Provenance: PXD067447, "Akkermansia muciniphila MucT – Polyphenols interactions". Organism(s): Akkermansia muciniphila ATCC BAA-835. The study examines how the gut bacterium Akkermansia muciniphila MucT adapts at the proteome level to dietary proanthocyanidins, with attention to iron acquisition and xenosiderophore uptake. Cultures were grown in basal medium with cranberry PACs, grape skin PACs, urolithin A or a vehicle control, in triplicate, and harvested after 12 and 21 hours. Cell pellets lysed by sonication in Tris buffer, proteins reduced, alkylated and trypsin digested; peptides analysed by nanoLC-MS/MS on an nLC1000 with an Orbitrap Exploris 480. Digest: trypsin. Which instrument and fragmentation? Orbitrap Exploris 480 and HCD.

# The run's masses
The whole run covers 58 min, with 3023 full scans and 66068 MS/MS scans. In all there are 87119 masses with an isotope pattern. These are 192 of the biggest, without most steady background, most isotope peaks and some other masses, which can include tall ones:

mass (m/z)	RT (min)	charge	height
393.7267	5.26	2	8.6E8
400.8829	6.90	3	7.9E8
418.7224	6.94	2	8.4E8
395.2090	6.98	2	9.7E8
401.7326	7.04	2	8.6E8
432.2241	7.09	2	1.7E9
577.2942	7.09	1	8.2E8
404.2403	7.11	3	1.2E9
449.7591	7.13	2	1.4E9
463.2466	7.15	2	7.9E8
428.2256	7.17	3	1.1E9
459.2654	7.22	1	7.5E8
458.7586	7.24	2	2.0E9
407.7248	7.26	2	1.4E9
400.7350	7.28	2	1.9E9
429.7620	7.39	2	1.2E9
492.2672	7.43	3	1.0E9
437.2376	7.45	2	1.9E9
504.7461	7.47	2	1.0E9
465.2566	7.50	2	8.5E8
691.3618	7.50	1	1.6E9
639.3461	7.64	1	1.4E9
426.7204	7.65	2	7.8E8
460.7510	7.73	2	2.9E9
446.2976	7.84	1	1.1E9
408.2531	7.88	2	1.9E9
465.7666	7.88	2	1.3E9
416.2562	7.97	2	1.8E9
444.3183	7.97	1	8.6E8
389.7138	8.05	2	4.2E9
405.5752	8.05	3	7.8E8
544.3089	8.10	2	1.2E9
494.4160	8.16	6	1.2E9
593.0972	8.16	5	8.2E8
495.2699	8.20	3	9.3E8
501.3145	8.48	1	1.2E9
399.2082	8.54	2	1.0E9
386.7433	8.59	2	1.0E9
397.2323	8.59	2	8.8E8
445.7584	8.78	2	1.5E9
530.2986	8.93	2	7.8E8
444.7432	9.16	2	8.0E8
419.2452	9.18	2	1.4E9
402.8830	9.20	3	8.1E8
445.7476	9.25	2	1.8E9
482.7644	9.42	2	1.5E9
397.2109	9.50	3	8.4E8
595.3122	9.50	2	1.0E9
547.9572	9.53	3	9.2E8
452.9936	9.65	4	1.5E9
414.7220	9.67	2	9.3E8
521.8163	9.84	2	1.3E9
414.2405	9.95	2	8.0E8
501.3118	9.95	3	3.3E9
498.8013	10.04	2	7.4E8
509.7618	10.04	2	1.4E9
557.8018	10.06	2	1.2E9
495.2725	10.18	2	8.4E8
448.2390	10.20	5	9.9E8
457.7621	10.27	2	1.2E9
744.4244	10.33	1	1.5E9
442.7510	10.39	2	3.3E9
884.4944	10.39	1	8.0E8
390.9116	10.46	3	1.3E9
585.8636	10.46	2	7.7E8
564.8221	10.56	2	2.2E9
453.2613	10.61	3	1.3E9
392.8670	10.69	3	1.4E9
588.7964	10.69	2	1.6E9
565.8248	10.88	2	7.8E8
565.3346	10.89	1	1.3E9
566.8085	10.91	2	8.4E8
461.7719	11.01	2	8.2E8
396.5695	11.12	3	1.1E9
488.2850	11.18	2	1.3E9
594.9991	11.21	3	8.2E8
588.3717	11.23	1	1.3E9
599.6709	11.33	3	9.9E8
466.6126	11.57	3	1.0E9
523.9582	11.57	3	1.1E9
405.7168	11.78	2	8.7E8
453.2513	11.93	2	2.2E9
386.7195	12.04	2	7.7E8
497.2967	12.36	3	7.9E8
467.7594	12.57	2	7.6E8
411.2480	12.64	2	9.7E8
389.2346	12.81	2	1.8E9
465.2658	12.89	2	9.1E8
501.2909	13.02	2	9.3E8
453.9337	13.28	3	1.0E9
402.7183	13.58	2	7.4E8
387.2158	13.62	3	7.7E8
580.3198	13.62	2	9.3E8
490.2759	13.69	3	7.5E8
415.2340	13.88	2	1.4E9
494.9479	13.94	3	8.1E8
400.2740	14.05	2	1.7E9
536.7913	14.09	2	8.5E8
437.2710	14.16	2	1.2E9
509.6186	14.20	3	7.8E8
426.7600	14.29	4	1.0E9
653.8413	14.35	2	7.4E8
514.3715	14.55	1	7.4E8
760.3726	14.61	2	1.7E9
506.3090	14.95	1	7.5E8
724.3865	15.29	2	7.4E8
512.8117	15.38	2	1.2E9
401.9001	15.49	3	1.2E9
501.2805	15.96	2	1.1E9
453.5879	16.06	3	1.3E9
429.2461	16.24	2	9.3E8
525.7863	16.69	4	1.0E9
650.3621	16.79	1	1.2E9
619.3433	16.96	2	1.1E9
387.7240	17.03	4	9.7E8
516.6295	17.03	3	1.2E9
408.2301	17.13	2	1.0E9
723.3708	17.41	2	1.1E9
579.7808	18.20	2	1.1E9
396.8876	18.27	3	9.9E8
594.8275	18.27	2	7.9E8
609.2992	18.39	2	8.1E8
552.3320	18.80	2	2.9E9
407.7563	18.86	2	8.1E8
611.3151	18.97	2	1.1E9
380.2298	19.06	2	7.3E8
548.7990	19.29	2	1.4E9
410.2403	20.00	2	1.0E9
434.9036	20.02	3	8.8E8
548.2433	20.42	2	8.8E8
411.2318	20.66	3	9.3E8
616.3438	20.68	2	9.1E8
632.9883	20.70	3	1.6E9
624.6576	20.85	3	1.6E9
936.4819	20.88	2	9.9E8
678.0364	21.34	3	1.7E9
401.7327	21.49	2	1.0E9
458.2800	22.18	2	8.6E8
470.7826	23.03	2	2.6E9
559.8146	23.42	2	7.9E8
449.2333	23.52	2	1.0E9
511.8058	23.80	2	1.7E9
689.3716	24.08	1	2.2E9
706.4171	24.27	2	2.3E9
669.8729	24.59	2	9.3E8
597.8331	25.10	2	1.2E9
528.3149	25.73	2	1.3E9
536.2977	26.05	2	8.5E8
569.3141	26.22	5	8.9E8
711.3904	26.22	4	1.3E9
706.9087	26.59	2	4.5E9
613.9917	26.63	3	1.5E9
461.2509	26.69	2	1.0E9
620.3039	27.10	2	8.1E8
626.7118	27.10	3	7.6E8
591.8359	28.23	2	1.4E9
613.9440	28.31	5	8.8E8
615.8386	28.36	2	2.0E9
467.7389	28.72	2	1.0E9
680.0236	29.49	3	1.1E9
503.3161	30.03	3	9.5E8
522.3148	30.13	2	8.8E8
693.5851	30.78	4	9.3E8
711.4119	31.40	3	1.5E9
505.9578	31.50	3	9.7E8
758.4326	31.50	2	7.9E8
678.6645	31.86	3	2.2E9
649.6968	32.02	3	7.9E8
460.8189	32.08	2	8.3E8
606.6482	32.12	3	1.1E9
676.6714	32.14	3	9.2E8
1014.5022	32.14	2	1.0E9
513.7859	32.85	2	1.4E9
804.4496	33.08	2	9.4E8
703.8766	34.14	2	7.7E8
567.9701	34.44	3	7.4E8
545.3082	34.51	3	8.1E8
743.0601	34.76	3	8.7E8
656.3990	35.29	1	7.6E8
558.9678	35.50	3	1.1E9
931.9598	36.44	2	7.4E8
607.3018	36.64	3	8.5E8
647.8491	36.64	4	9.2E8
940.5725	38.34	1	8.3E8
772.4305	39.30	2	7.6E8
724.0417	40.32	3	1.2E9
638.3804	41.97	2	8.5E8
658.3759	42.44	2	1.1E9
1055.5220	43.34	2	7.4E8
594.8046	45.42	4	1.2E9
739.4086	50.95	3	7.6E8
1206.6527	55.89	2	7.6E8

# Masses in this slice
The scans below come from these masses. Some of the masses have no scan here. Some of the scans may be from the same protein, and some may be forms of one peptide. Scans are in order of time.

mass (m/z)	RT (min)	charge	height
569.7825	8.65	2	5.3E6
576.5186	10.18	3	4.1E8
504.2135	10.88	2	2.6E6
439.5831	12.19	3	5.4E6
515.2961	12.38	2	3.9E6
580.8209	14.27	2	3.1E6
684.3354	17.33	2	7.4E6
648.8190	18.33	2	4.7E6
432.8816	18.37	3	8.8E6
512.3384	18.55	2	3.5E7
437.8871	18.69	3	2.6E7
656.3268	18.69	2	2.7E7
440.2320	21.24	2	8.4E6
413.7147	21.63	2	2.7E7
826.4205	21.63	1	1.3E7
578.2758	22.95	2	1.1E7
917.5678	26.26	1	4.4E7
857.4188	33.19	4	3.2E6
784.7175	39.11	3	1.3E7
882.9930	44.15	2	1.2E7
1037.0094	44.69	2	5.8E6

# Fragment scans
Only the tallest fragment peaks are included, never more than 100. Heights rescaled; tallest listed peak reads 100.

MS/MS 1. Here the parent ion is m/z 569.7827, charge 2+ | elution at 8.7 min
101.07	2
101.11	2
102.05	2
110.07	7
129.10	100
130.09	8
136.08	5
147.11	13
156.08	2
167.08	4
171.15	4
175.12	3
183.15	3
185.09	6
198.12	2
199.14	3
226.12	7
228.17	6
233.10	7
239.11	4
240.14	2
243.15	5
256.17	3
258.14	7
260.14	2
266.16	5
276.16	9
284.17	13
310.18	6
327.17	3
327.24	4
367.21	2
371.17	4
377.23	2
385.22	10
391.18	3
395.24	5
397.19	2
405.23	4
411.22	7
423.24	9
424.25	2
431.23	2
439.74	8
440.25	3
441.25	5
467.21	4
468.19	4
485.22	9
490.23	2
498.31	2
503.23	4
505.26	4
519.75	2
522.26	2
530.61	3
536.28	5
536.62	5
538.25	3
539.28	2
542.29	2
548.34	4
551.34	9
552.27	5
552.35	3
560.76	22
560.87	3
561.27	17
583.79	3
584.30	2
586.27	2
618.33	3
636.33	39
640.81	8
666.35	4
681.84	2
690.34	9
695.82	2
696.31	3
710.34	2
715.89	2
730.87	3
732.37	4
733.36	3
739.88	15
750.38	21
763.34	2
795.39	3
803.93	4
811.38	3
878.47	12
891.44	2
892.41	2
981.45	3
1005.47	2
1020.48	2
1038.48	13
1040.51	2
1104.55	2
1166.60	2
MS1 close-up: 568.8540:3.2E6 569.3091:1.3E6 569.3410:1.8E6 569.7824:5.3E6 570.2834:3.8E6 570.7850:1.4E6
Candidate sequences:
1) EMKNPQTYK 99%
Protein: beta-N-acetylhexosaminidase (Amuc_1924, B2UNM1)
Peak annotations:
129.10	y1-H2O
636.33	y5
750.38	y6
147.11	y1
878.47	y7
485.22	b4-H2O
439.74	y7 2+
130.09	y1-NH3
411.22	y3
233.10	a2
310.18	y2
136.08	immonium Y
505.26	y8 2+
371.17	b3-H2O
732.37	y6-H2O
503.23	b4
618.33	y5-H2O
327.17	internal PQT
733.36	y6-NH3
811.38	b7-H2O
539.28	y4
101.07	immonium Q
431.23	y7-NH3 2+
102.05	a1
101.11	immonium K
522.26	y4-NH3

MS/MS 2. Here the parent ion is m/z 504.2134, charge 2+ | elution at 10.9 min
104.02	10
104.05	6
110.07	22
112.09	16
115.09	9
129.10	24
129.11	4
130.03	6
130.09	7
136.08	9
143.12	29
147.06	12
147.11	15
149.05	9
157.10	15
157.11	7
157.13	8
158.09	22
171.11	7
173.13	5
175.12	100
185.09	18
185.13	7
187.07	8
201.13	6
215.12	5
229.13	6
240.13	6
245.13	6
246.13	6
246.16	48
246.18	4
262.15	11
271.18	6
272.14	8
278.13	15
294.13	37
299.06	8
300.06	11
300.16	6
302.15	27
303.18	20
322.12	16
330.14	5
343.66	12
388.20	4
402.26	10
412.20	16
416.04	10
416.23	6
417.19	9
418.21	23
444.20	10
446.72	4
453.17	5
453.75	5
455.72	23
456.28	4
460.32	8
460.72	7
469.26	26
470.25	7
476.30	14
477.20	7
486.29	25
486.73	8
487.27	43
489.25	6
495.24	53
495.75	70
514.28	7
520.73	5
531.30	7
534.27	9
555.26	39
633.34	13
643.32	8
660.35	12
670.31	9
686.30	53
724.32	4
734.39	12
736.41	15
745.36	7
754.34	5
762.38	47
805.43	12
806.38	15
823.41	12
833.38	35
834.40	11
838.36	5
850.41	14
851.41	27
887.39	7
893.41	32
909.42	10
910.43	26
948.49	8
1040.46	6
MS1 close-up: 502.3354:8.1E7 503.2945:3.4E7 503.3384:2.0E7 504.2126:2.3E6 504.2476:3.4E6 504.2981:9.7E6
Candidate sequences:
1) C[Propionamide]FMHDAGR 90%
Protein: beta-N-acetylhexosaminidase (Amuc_1924, B2UNM1)
Peak annotations:
175.12	y1
686.30	y6
555.26	y5
294.13	a2
833.38	y7
418.21	y4
110.07	immonium H
158.09	y1-NH3
303.18	y3
322.12	b2
112.09	immonium R-NH3
278.13	y5 2+
343.66	y6 2+
147.06	a1
417.19	y7 2+
104.05	immonium M
453.17	b3
129.11	immonium R

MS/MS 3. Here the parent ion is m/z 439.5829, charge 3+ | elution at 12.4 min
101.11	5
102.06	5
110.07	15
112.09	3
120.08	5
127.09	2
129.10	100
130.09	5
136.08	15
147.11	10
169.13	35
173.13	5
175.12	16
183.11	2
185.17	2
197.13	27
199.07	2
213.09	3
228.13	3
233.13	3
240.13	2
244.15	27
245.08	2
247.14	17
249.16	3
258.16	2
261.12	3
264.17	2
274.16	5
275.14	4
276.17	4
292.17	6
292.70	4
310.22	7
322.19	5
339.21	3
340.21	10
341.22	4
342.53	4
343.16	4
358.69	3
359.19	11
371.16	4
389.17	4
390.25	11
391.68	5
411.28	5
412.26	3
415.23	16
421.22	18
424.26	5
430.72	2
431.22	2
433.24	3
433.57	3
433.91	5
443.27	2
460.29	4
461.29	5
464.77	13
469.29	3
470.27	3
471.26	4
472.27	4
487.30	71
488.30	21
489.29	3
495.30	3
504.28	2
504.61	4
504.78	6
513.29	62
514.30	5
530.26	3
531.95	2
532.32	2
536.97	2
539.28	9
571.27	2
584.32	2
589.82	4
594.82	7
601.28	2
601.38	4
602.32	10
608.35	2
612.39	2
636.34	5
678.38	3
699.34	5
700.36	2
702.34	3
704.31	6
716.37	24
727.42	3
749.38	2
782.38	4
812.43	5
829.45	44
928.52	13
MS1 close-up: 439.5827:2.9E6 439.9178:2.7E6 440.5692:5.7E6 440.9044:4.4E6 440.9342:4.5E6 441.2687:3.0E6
Candidate sequences:
1) KYPVLNDPSKR 99%
Protein: beta-N-acetylhexosaminidase (Amuc_1924, B2UNM1)
Peak annotations:
487.30	y4
513.29	y9 2+
829.45	y7
169.13	internal PV-CO
197.13	internal PV
244.15	y4 2+
716.37	y6
175.12	y1
415.23	y7 2+
136.08	immonium Y
928.52	y8
464.77	y8 2+
390.25	y3
602.32	y5
539.28	internal PVLND
594.82	y10 2+
504.78	y9-NH3 2+
292.17	b2
699.34	y6-NH3
274.16	b2-H2O
101.11	a1
433.91	prec-NH3 3+
812.43	b7-H2O
424.26	internal PVLN
275.14	b2-NH3
601.38	b5
342.53	y9 3+
471.26	b4-NH3
343.16	internal LND
261.12	internal YP
470.27	b4-H2O
469.29	y4-H2O
112.09	immonium R-NH3
228.13	internal LN
433.57	prec-H2O 3+
233.13	internal YP-CO
358.69	y6 2+
213.09	internal DP
264.17	a2
584.32	y5-H2O

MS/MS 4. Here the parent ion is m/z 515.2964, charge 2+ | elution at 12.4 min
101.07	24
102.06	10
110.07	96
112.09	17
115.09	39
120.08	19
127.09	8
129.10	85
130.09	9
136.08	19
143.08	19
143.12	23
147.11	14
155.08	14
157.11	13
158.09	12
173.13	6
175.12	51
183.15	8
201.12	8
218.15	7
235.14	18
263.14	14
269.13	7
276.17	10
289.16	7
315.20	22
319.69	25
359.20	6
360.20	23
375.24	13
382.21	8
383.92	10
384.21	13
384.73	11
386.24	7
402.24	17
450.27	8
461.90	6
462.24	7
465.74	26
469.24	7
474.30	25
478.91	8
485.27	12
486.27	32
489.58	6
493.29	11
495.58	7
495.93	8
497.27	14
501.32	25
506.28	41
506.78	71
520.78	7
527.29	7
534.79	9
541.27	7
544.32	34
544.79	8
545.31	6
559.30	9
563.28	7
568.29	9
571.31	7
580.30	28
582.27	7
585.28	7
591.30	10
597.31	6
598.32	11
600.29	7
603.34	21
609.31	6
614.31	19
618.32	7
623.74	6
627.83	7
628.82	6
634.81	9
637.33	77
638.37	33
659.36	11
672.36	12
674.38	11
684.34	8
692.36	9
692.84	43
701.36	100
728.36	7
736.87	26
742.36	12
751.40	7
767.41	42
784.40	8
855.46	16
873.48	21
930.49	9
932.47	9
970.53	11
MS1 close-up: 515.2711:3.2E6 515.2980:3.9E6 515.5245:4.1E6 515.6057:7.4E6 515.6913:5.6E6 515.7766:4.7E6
Candidate sequences:
1) RTLDQLGAR 90%
Protein: beta-N-acetylhexosaminidase (Amuc_1924, B2UNM1)
Peak annotations:
506.78	prec-NH3 2+
175.12	y1
767.41	b7-NH3
506.28	prec-H2O 2+
544.32	y5
486.27	b4
101.07	immonium Q
873.48	y8
112.09	immonium R-NH3
384.21	b7-NH3 2+
157.11	y1-H2O
158.09	y1-NH3
527.29	y5-NH3
469.24	b4-NH3
Looks chimeric with: VYEHVLNR, charge 2, m/z 515.28; its peaks: b2 263.14, y2 289.16, y3 402.24, y4 501.32, y5 638.37, y7 930.49

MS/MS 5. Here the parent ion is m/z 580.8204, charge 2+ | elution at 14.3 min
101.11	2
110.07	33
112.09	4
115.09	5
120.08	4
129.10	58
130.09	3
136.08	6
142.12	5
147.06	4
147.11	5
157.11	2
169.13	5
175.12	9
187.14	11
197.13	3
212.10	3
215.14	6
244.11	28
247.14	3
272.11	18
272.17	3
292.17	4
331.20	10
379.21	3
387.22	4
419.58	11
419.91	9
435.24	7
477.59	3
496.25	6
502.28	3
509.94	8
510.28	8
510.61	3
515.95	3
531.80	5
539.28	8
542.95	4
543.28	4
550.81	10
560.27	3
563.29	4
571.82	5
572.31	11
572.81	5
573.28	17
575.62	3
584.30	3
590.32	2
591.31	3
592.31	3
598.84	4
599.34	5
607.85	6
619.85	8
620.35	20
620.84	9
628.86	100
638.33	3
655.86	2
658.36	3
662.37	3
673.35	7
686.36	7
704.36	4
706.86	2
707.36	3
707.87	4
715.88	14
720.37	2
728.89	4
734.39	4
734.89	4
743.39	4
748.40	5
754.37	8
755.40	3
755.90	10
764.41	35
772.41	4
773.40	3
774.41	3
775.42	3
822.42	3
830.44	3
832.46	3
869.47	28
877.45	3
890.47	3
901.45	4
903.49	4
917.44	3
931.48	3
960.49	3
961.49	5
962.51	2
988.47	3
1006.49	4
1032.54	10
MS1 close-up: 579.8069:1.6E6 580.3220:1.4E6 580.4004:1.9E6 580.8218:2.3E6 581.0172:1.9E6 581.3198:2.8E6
Compared with scan 3, this peptide measures about 156.10 Da lighter. Recurring here: scan 3's b2. Moved by the same mass, divided by the ion's charge: scan 3's y4 to 331.20 (y3 here), y6 to 560.27 (y5 here), y7 to 673.35 (y6 here), y9 2+ to 435.24 (y8 2+ here).
Candidate sequences:
1) KYPVLNDPSK 90%
Protein: beta-N-acetylhexosaminidase (Amuc_1924, B2UNM1)
Peak annotations:
129.10	y1-H2O
869.47	y8
572.31	prec-NH3 2+
1032.54	y9
331.20	y3
435.24	y8 2+
673.35	y6
136.08	immonium Y
147.11	y1
571.82	prec-H2O 2+
292.17	b2
755.40	y7-NH3
560.27	y5
130.09	y1-NH3
830.44	b7
101.11	a1
Looks chimeric with: REEPLEYAR, charge 2, m/z 581.80; its peaks: y1 175.12, y6 748.40, b6 754.37, y7 877.45, b7 917.44, b8 988.47, y8 1006.49

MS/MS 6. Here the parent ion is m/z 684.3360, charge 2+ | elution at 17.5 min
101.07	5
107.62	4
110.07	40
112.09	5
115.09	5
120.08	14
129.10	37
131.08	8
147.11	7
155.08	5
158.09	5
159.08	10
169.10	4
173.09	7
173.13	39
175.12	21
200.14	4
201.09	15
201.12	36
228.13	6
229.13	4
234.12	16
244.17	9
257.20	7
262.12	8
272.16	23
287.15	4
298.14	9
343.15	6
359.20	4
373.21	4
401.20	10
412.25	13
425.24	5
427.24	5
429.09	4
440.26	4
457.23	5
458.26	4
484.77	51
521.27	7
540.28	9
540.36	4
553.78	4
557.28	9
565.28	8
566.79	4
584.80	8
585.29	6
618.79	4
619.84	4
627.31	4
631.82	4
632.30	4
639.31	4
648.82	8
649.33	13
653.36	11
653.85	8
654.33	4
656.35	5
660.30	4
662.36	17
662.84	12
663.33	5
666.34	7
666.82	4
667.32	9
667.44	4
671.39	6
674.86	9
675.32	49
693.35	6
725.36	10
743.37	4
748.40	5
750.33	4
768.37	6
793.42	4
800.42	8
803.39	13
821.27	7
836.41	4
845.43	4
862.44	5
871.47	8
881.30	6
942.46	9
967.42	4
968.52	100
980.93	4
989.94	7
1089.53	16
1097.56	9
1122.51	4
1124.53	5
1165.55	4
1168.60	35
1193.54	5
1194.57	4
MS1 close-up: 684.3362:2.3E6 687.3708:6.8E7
Candidate sequences:
1) NFFRQPC[Propionamide]GTAR 70%
2) anything else 30%
Protein: beta-N-acetylhexosaminidase (Amuc_1924, B2UNM1), if the peptide is right
Peak annotations:
675.32	y6
175.12	y1
1089.53	y9-NH3
234.12	a2
120.08	immonium F
803.39	y7
942.46	y8-NH3
565.28	b4
262.12	b2
693.35	b5
112.09	immonium R-NH3
158.09	y1-NH3
1193.54	b10
101.07	immonium Q
1122.51	b9
553.78	y9 2+
627.31	y10 2+
229.13	y2-NH3
618.79	y10-NH3 2+

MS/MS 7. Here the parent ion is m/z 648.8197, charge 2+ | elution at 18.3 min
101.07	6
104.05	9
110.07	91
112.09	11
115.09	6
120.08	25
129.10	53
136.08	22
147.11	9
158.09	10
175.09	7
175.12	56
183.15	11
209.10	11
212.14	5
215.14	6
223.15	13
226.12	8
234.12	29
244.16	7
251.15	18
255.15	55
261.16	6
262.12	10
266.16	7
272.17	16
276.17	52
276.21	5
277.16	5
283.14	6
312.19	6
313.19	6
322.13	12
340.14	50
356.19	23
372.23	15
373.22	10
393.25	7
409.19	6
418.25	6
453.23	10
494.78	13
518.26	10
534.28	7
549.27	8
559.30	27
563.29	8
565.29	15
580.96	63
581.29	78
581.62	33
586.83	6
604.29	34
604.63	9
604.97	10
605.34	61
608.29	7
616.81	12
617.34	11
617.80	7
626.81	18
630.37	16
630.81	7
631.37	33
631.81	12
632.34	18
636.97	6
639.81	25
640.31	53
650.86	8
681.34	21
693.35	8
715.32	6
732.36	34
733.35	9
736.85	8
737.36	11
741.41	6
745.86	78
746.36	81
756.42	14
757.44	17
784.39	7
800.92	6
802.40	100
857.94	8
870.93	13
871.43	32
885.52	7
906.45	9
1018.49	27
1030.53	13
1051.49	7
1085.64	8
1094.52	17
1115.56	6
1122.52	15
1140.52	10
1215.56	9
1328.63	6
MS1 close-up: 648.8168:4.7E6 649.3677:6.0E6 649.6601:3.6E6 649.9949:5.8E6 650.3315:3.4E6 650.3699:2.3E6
Candidate sequences:
1) NFFRQPCGTAR 99%
Protein: beta-N-acetylhexosaminidase (Amuc_1924, B2UNM1)
Peak annotations:
175.12	y1
640.31	prec-NH3 2+
604.29	y6
871.43	y8-NH3
234.12	a2
1018.49	y9-NH3
120.08	immonium F
639.81	prec-H2O 2+
1094.52	a10
1122.52	b10
565.29	b4
112.09	immonium R-NH3
262.12	b2
518.26	y9 2+
158.09	y1-NH3
693.35	b5
1051.49	b9
409.19	b3
101.07	immonium Q
715.32	y7-NH3

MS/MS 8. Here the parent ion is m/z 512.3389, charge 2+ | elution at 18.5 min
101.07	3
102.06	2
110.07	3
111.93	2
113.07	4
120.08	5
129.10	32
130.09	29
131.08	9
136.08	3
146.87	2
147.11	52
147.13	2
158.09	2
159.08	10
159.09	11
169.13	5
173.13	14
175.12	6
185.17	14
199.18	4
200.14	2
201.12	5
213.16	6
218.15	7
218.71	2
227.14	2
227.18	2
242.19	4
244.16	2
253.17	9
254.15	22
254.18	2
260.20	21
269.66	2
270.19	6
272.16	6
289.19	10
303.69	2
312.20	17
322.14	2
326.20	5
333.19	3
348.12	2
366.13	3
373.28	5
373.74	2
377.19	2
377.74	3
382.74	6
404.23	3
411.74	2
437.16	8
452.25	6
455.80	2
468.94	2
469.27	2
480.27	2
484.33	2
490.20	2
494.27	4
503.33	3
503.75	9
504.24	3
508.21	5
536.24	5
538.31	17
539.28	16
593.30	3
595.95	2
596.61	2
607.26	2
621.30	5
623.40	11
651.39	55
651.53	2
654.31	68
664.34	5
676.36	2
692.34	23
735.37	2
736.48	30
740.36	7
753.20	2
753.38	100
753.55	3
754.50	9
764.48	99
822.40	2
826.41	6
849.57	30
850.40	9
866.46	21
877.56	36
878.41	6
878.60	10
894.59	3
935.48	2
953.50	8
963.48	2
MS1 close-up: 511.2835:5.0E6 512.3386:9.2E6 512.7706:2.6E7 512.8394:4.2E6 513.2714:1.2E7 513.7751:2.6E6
Candidate sequences:
1) IRPNGILIK 99%
Protein: beta-N-acetylhexosaminidase (Amuc_1924, B2UNM1)
Peak annotations:
764.48	b7
651.39	b6
147.11	y1
877.56	b8
129.10	y1-H2O
736.48	a7
849.57	a8
130.09	y1-NH3
260.20	y2
538.31	b5
623.40	a6
253.17	b2-NH3
382.74	b7 2+
270.19	b2
373.28	y3
326.20	b6 2+
242.19	y2-H2O
503.33	prec-H2O 2+
377.74	y7 2+
455.80	y8 2+
269.66	b5 2+
373.74	b7-H2O 2+
Looks chimeric with: ASIVDSYAAK, charge 2, m/z 512.77; its peaks: b2 159.08, y2 218.15, b3 272.16, y3 289.19, y4 452.25, y5 539.28, y6 654.31, y7 753.38, y8 866.46, y9 953.50

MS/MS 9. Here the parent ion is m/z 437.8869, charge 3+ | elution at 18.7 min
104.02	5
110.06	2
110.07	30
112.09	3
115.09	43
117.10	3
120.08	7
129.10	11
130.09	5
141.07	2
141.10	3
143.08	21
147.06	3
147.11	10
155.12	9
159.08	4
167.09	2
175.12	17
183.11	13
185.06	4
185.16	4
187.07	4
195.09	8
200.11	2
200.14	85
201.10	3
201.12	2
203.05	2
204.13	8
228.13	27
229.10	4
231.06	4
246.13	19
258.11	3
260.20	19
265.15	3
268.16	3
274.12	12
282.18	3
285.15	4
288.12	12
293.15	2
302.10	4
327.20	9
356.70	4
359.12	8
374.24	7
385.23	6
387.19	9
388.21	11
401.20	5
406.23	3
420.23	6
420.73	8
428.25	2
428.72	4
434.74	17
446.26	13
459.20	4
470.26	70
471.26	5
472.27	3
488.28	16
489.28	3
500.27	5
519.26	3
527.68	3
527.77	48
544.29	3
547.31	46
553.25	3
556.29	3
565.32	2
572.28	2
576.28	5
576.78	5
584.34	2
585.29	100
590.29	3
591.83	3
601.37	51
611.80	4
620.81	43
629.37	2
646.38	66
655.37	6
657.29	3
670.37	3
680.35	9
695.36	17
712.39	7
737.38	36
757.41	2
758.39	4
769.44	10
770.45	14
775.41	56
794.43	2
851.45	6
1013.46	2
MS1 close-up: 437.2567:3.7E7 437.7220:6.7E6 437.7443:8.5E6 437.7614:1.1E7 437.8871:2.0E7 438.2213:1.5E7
Candidate sequences:
1) AADDAGVFYARR 99%
Protein: beta-N-acetylhexosaminidase (Amuc_1924, B2UNM1)
Peak annotations:
585.29	y10 2+
470.26	y8 2+
527.77	y9 2+
620.81	y11 2+
115.09	a2
143.08	b2
434.74	y7 2+
695.36	y5-NH3
175.12	y1
359.12	internal DDAG
712.39	y5
120.08	immonium F
851.45	y7-NH3
385.23	y3-NH3
576.78	y10-NH3 2+
576.28	y10-H2O 2+
302.10	internal ADD
356.70	y5 2+
611.80	y11-H2O 2+
112.09	immonium R-NH3
406.23	y6 2+
519.26	y9-NH3 2+
258.11	b3
565.32	y4
794.43	y6-NH3
Looks chimeric with: NLVTGEIK, charge 2, m/z 437.26; its peaks: y1 147.11, b2 228.13, y2 260.20, b3 327.20, b4 428.25, y4 446.26, y5 547.31, y6 646.38

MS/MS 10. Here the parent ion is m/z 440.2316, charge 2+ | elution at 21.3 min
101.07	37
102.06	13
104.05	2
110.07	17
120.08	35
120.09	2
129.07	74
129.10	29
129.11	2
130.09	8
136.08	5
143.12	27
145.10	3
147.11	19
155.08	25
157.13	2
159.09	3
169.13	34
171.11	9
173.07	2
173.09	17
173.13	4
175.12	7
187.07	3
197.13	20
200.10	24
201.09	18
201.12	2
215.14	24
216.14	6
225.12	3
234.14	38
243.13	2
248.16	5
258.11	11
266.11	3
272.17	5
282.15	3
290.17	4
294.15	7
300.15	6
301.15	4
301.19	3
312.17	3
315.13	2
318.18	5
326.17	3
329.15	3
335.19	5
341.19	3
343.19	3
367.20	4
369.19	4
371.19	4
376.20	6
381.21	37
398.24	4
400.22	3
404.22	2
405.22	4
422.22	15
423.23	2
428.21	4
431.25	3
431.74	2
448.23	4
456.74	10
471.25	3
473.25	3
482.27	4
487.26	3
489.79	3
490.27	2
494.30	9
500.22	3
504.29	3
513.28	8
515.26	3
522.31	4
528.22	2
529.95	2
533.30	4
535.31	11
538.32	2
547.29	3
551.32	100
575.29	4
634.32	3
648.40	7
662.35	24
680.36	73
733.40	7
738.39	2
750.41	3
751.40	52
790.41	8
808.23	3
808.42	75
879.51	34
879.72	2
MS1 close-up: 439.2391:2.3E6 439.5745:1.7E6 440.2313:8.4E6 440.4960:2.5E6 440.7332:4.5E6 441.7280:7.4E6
Candidate sequences:
1) AGAEGLFSK 99%
Protein: beta-N-acetylhexosaminidase (Amuc_1924, B2UNM1)
Peak annotations:
551.32	y5
808.42	y8
129.07	b2
680.36	y6
751.40	y7
234.14	y2
381.21	y3
101.07	a2
120.08	immonium F
129.10	y1-H2O
143.12	internal GL-CO
200.10	b3
662.35	y6-H2O
147.11	y1
201.09	internal AE
173.09	internal AE-CO
102.06	immonium E
258.11	internal GAE
171.11	internal GL
494.30	y4
130.09	y1-NH3
790.41	y8-H2O
300.15	internal EGL
376.20	y7 2+
216.14	y2-H2O
318.18	internal GLF
405.22	internal GLFS
371.19	internal AEGL
301.15	a4
367.20	y7-H2O 2+
282.15	internal EGL-H2O
329.15	b4
187.07	internal EG
315.13	internal GAEG

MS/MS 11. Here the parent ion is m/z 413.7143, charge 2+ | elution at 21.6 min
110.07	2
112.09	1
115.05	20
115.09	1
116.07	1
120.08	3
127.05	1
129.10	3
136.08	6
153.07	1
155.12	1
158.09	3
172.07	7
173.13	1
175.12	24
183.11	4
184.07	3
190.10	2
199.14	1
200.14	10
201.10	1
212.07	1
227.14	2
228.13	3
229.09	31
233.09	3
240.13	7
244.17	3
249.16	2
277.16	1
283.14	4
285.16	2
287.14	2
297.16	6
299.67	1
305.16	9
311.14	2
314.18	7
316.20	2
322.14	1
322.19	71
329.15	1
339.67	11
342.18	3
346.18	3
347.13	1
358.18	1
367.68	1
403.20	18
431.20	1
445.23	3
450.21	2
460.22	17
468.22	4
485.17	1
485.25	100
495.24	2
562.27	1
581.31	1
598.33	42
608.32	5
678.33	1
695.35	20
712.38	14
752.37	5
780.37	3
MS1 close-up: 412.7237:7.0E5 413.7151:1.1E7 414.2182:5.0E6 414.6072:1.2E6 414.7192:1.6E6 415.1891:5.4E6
Candidate sequences:
1) GGNLYFR 99%
Protein: beta-N-acetylhexosaminidase (Amuc_1924, B2UNM1)
Peak annotations:
485.25	y3
322.19	y2
598.33	y4
229.09	b3
175.12	y1
695.35	y5-NH3
115.05	b2
712.38	y5
200.14	internal NL-CO
305.16	y2-NH3
314.18	a4
172.07	internal GN
136.08	immonium Y
752.37	y6-NH3
468.22	y3-NH3
283.14	internal YF-CO
158.09	y1-NH3
120.08	immonium F
342.18	b4
228.13	internal NL
311.14	internal YF
249.16	internal LY-CO
201.10	a3
212.07	b3-NH3
112.09	immonium R-NH3
277.16	internal LY
299.67	y4 2+
581.31	y4-NH3

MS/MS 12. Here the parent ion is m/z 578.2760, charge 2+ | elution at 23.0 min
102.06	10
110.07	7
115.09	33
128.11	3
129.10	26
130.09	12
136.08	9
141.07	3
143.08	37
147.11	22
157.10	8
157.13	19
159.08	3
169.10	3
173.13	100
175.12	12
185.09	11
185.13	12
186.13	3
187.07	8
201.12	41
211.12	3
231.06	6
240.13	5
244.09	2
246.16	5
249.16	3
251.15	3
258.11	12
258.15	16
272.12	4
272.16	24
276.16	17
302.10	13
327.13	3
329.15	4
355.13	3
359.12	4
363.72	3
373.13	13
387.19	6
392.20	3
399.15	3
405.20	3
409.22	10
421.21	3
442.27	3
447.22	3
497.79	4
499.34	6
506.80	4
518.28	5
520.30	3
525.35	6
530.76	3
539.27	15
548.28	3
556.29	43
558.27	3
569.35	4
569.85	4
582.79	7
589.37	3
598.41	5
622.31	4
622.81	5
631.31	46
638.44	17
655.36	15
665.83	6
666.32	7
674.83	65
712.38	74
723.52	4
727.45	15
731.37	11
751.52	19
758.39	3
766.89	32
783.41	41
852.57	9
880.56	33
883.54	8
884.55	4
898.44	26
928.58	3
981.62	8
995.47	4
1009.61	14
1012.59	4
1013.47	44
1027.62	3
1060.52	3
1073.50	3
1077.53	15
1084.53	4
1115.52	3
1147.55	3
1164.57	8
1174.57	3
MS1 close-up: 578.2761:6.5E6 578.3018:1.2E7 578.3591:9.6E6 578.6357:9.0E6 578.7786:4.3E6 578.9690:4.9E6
Compared with scan 9, the neutral mass is about 156.10 Da lighter. Recurring here: scan 9's b2, b3 and y1. Shifted by that mass: that scan's y4 to 409.22 (y3 here), y5 to 556.29 (y4 here).
Candidate sequences:
1) AADDAGVFYAR 99%
Protein: beta-N-acetylhexosaminidase (Amuc_1924, B2UNM1)
Peak annotations:
712.38	y6
1013.47	y9
556.29	y4
783.41	y7
143.08	b2
115.09	a2
898.44	y8
655.36	y5
302.10	internal ADD
373.13	b4
258.11	b3
175.12	y1
409.22	y3
136.08	immonium Y
246.16	y2
355.13	b4-H2O
244.09	internal DAG
Looks chimeric with: ARVVVLLEEK, charge 2, m/z 578.36; its peaks: y1 147.11, y2 276.16, y3 405.20, y4 518.28, b5 525.35, b6 638.44, b7 751.52, b8 880.56, b9 1009.61

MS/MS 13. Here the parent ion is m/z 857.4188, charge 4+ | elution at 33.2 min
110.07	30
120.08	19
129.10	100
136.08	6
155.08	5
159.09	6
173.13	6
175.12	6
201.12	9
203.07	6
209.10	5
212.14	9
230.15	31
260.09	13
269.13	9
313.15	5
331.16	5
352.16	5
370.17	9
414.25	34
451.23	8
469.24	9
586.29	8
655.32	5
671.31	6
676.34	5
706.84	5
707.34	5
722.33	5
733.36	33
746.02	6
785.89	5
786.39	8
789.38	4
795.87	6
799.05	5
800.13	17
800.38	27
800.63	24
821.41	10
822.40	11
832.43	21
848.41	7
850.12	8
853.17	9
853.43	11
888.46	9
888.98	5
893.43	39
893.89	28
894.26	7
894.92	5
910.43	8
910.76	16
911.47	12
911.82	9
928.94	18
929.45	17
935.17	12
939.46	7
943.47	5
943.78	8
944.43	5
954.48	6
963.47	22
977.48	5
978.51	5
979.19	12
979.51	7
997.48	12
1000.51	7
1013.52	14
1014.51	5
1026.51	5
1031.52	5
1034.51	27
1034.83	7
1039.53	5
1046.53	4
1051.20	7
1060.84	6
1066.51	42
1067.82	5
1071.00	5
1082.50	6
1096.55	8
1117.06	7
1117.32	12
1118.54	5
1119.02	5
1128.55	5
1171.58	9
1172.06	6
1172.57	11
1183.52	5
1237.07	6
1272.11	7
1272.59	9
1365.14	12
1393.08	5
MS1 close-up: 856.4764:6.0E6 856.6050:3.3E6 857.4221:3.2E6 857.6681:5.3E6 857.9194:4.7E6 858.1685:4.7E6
Candidate sequences:
1) TKPGNTVWAETTFHAPVEGTMHAMVGFDAPAR 99%
Protein: beta-N-acetylhexosaminidase (Amuc_1924, B2UNM1)
Peak annotations:
1066.51	y30 3+
893.43	y17 2+
414.25	y4
733.36	y7
230.15	b2
110.07	immonium H
1034.51	y10
800.38	y30 4+ 13C
800.63	y30 4+ 13C2
963.47	y9
832.43	y8
120.08	immonium F
928.94	y18 2+
800.13	y30 4+
910.76	y25 3+ 13C
997.48	y19 2+
1365.14	y25 2+
1172.57	y22 2+ 13C
853.43	prec-NH3 4+ 13C
821.41	b15 2+
1171.58	y11
469.24	b9-H2O 2+
269.13	internal PGN
212.14	b2-H2O
853.17	prec-NH3 4+
370.17	internal PGNT
201.12	internal TV
910.43	y25 3+
586.29	y11 2+
786.39	b14 2+ 13C
1272.11	y24 2+
848.41	y24 3+
173.13	internal TV-CO
175.12	y1
159.09	immonium W
1172.06	y22 2+
676.34	y6
155.08	internal PG
655.32	internal PGNTVW
722.33	y14-NH3 2+
209.10	internal HA
1128.55	b21 2+
785.89	b14 2+
1071.00	y20 2+

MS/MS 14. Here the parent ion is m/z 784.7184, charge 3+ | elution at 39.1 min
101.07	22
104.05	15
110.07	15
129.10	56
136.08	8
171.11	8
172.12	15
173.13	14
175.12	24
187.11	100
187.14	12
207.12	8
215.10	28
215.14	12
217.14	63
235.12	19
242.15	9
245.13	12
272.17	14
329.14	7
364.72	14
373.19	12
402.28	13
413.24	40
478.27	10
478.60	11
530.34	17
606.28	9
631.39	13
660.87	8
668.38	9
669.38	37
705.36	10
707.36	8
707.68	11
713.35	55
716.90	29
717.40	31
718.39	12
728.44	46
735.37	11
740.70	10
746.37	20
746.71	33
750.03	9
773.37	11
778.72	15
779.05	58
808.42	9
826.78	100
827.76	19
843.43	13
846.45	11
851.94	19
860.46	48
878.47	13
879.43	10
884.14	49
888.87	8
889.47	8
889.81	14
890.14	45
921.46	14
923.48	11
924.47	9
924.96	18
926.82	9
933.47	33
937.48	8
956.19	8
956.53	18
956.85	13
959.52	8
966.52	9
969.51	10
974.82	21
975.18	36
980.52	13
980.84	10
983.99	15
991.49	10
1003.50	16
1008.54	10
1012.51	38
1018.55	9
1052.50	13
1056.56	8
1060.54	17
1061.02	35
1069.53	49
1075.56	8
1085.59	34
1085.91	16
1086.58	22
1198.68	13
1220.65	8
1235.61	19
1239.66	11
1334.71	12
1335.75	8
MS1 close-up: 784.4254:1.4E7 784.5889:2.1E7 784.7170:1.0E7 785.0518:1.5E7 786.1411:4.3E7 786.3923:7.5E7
Candidate sequences:
1) DVNGTYSYDQIRDLFRYAR 99%
Protein: beta-N-acetylhexosaminidase (Amuc_1924, B2UNM1)
Peak annotations:
187.11	a2
779.05	prec-NH3 3+
713.35	y17 3+
1069.53	y17 2+
413.24	y6 2+
1012.51	y16 2+
669.38	y10 2+
1061.02	y17-NH3 2+
746.71	y18 3+ 13C
933.47	y14 2+
215.10	b2
175.12	y1
101.07	immonium Q
746.37	y18 3+
851.94	y13 2+
924.96	y14-NH3 2+
1003.50	y16-H2O 2+
778.72	prec-H2O 3+
983.99	y15 2+
843.43	y13-NH3 2+
718.39	y11-NH3 2+
923.48	y7-NH3
808.42	y12 2+
924.47	y14-H2O 2+
136.08	immonium Y
660.87	y10-NH3 2+
329.14	b3

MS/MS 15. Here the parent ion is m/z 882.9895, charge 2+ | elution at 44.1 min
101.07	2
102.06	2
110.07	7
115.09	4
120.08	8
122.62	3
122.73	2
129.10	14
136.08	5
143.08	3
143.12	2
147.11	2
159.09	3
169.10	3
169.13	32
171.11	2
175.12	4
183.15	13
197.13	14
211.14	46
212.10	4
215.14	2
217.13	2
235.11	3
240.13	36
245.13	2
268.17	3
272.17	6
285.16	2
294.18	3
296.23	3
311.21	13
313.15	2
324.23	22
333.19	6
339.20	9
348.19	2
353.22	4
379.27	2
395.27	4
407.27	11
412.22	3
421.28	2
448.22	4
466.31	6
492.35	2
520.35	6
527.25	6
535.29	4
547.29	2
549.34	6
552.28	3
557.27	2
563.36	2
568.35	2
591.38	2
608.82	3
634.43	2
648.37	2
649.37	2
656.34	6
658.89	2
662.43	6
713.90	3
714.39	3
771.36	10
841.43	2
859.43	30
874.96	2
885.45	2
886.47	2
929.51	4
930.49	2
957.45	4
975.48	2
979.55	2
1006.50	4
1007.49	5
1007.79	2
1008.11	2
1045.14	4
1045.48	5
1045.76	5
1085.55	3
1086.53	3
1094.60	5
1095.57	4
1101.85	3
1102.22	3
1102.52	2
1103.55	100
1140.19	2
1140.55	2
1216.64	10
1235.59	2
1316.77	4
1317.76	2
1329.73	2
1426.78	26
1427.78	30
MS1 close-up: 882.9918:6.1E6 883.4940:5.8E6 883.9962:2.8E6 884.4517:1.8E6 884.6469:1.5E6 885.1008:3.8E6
Candidate sequences:
1) AAPVPLIPFPSQVDWK 99%
Protein: beta-N-acetylhexosaminidase (Amuc_1924, B2UNM1)
Peak annotations:
1103.55	y9
211.14	internal PL
240.13	b3
169.13	internal PV-CO
1427.78	y12 13C
859.43	y7
1426.78	y12
324.23	internal PLI
197.13	internal PV
129.10	y1-H2O
311.21	a4
183.15	internal PL-CO
407.27	internal PVPL
1216.64	y10
339.20	b4
120.08	immonium F
527.25	internal PSQVD
656.34	internal PFPSQV
662.43	b7
549.34	b6
333.19	y2
520.35	internal PVPLI
1006.50	y8
115.09	a2
448.22	y3
714.39	y12 2+ 13C
713.90	y12 2+
169.10	internal AP
412.22	internal PSQV
1085.55	y9-H2O
268.17	internal APV
159.09	immonium W
608.82	y10 2+
294.18	internal PVP
552.28	y9 2+
1086.53	y9-NH3
143.08	b2
1317.76	b13
217.13	internal PF-CO
101.07	immonium Q
245.13	internal PF
421.28	internal PLIP
147.11	y1
547.29	y4
557.27	internal PFPSQ
634.43	a7
841.43	y7-H2O
1329.73	y11
313.15	internal PSQ
568.35	internal PLIPF

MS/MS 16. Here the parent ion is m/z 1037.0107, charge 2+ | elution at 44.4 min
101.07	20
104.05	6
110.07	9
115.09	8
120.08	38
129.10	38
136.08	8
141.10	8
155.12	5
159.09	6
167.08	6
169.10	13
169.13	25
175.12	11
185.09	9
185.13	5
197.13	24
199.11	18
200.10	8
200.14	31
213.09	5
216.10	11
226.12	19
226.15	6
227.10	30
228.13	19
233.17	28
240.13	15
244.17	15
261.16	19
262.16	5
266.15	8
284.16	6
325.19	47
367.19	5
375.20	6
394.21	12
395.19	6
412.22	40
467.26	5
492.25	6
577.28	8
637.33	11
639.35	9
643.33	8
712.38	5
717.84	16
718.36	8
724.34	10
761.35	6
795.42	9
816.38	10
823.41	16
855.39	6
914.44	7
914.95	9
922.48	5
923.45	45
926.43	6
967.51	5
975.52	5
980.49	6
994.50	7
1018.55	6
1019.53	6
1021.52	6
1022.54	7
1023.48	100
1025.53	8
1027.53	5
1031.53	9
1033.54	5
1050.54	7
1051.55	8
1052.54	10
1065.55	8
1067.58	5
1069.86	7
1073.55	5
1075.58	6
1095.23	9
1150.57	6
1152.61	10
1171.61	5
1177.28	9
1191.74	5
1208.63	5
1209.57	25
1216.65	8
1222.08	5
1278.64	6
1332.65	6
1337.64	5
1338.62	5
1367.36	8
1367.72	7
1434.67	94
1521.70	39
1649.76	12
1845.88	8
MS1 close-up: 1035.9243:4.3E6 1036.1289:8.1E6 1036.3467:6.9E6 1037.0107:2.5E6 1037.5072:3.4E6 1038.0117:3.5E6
Candidate sequences:
1) NIPVQSPQWPAMFAMAER 99%
Protein: beta-N-acetylhexosaminidase (Amuc_1924, B2UNM1)
Peak annotations:
1023.48	y9
1434.67	y12
325.19	b3
923.45	y16 2+
412.22	internal PVQS
1521.70	y13
120.08	immonium F
200.14	a2
169.13	internal PV-CO
197.13	internal PV
101.07	immonium Q
228.13	b2
226.12	internal PQ
717.84	y12 2+
169.10	internal PA
1649.76	y14
637.33	internal PVQSPQ
216.10	internal QS
175.12	y1
816.38	y14-H2O 2+
724.34	y6
185.09	internal SP
914.95	y16-H2O 2+ 13C
639.35	b6
577.28	y5
141.10	internal PA-CO
1051.55	b9 13C
1845.88	y16
1050.54	b9
914.44	y16-H2O 2+
1022.54	a9
855.39	y7
167.08	internal SP-H2O
104.05	immonium M
1332.65	b12-NH3
926.43	y8
159.09	immonium W
375.20	y3
761.35	y13 2+

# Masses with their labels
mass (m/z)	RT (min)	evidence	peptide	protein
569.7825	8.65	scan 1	EMKNPQTYK	beta-N-acetylhexosaminidase (B2UNM1)
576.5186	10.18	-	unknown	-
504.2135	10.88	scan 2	C[Propionamide]FMHDAGR	beta-N-acetylhexosaminidase (B2UNM1)
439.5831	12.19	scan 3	KYPVLNDPSKR	beta-N-acetylhexosaminidase (B2UNM1)
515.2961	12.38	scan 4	RTLDQLGAR	beta-N-acetylhexosaminidase (B2UNM1)
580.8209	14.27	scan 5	KYPVLNDPSK	beta-N-acetylhexosaminidase (B2UNM1)
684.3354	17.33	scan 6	NFFRQPC[Propionamide]GTAR (uncertain)	beta-N-acetylhexosaminidase (B2UNM1), if the peptide is right
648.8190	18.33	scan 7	NFFRQPCGTAR	beta-N-acetylhexosaminidase (B2UNM1)
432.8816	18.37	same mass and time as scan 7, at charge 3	NFFRQPCGTAR	beta-N-acetylhexosaminidase (B2UNM1)
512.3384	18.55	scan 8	IRPNGILIK	beta-N-acetylhexosaminidase (B2UNM1)
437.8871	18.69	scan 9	AADDAGVFYARR	beta-N-acetylhexosaminidase (B2UNM1)
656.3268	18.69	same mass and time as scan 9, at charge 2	AADDAGVFYARR	beta-N-acetylhexosaminidase (B2UNM1)
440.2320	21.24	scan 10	AGAEGLFSK	beta-N-acetylhexosaminidase (B2UNM1)
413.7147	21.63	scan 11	GGNLYFR	beta-N-acetylhexosaminidase (B2UNM1)
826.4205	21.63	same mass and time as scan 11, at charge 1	GGNLYFR	beta-N-acetylhexosaminidase (B2UNM1)
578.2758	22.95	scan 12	AADDAGVFYAR	beta-N-acetylhexosaminidase (B2UNM1)
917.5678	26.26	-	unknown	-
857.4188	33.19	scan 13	TKPGNTVWAETTFHAPVEGTMHAMVGFDAPAR	beta-N-acetylhexosaminidase (B2UNM1)
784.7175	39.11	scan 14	DVNGTYSYDQIRDLFRYAR	beta-N-acetylhexosaminidase (B2UNM1)
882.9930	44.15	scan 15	AAPVPLIPFPSQVDWK	beta-N-acetylhexosaminidase (B2UNM1)
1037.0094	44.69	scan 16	NIPVQSPQWPAMFAMAER	beta-N-acetylhexosaminidase (B2UNM1)

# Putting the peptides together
- Scans 1, 2, 3, 4, 5, 7, 8, 9, 10, 11, 12, 13, 14, 15 and 16: 15 peptides of beta-N-acetylhexosaminidase (Amuc_1924, B2UNM1). These scans cover residues 36-51, 82-110, 128-135, 174-184, 189-207, 350-360, 383-400, 487-493, 496-536 and 563-571 of its 664 residues. Scan 6 may belong here too.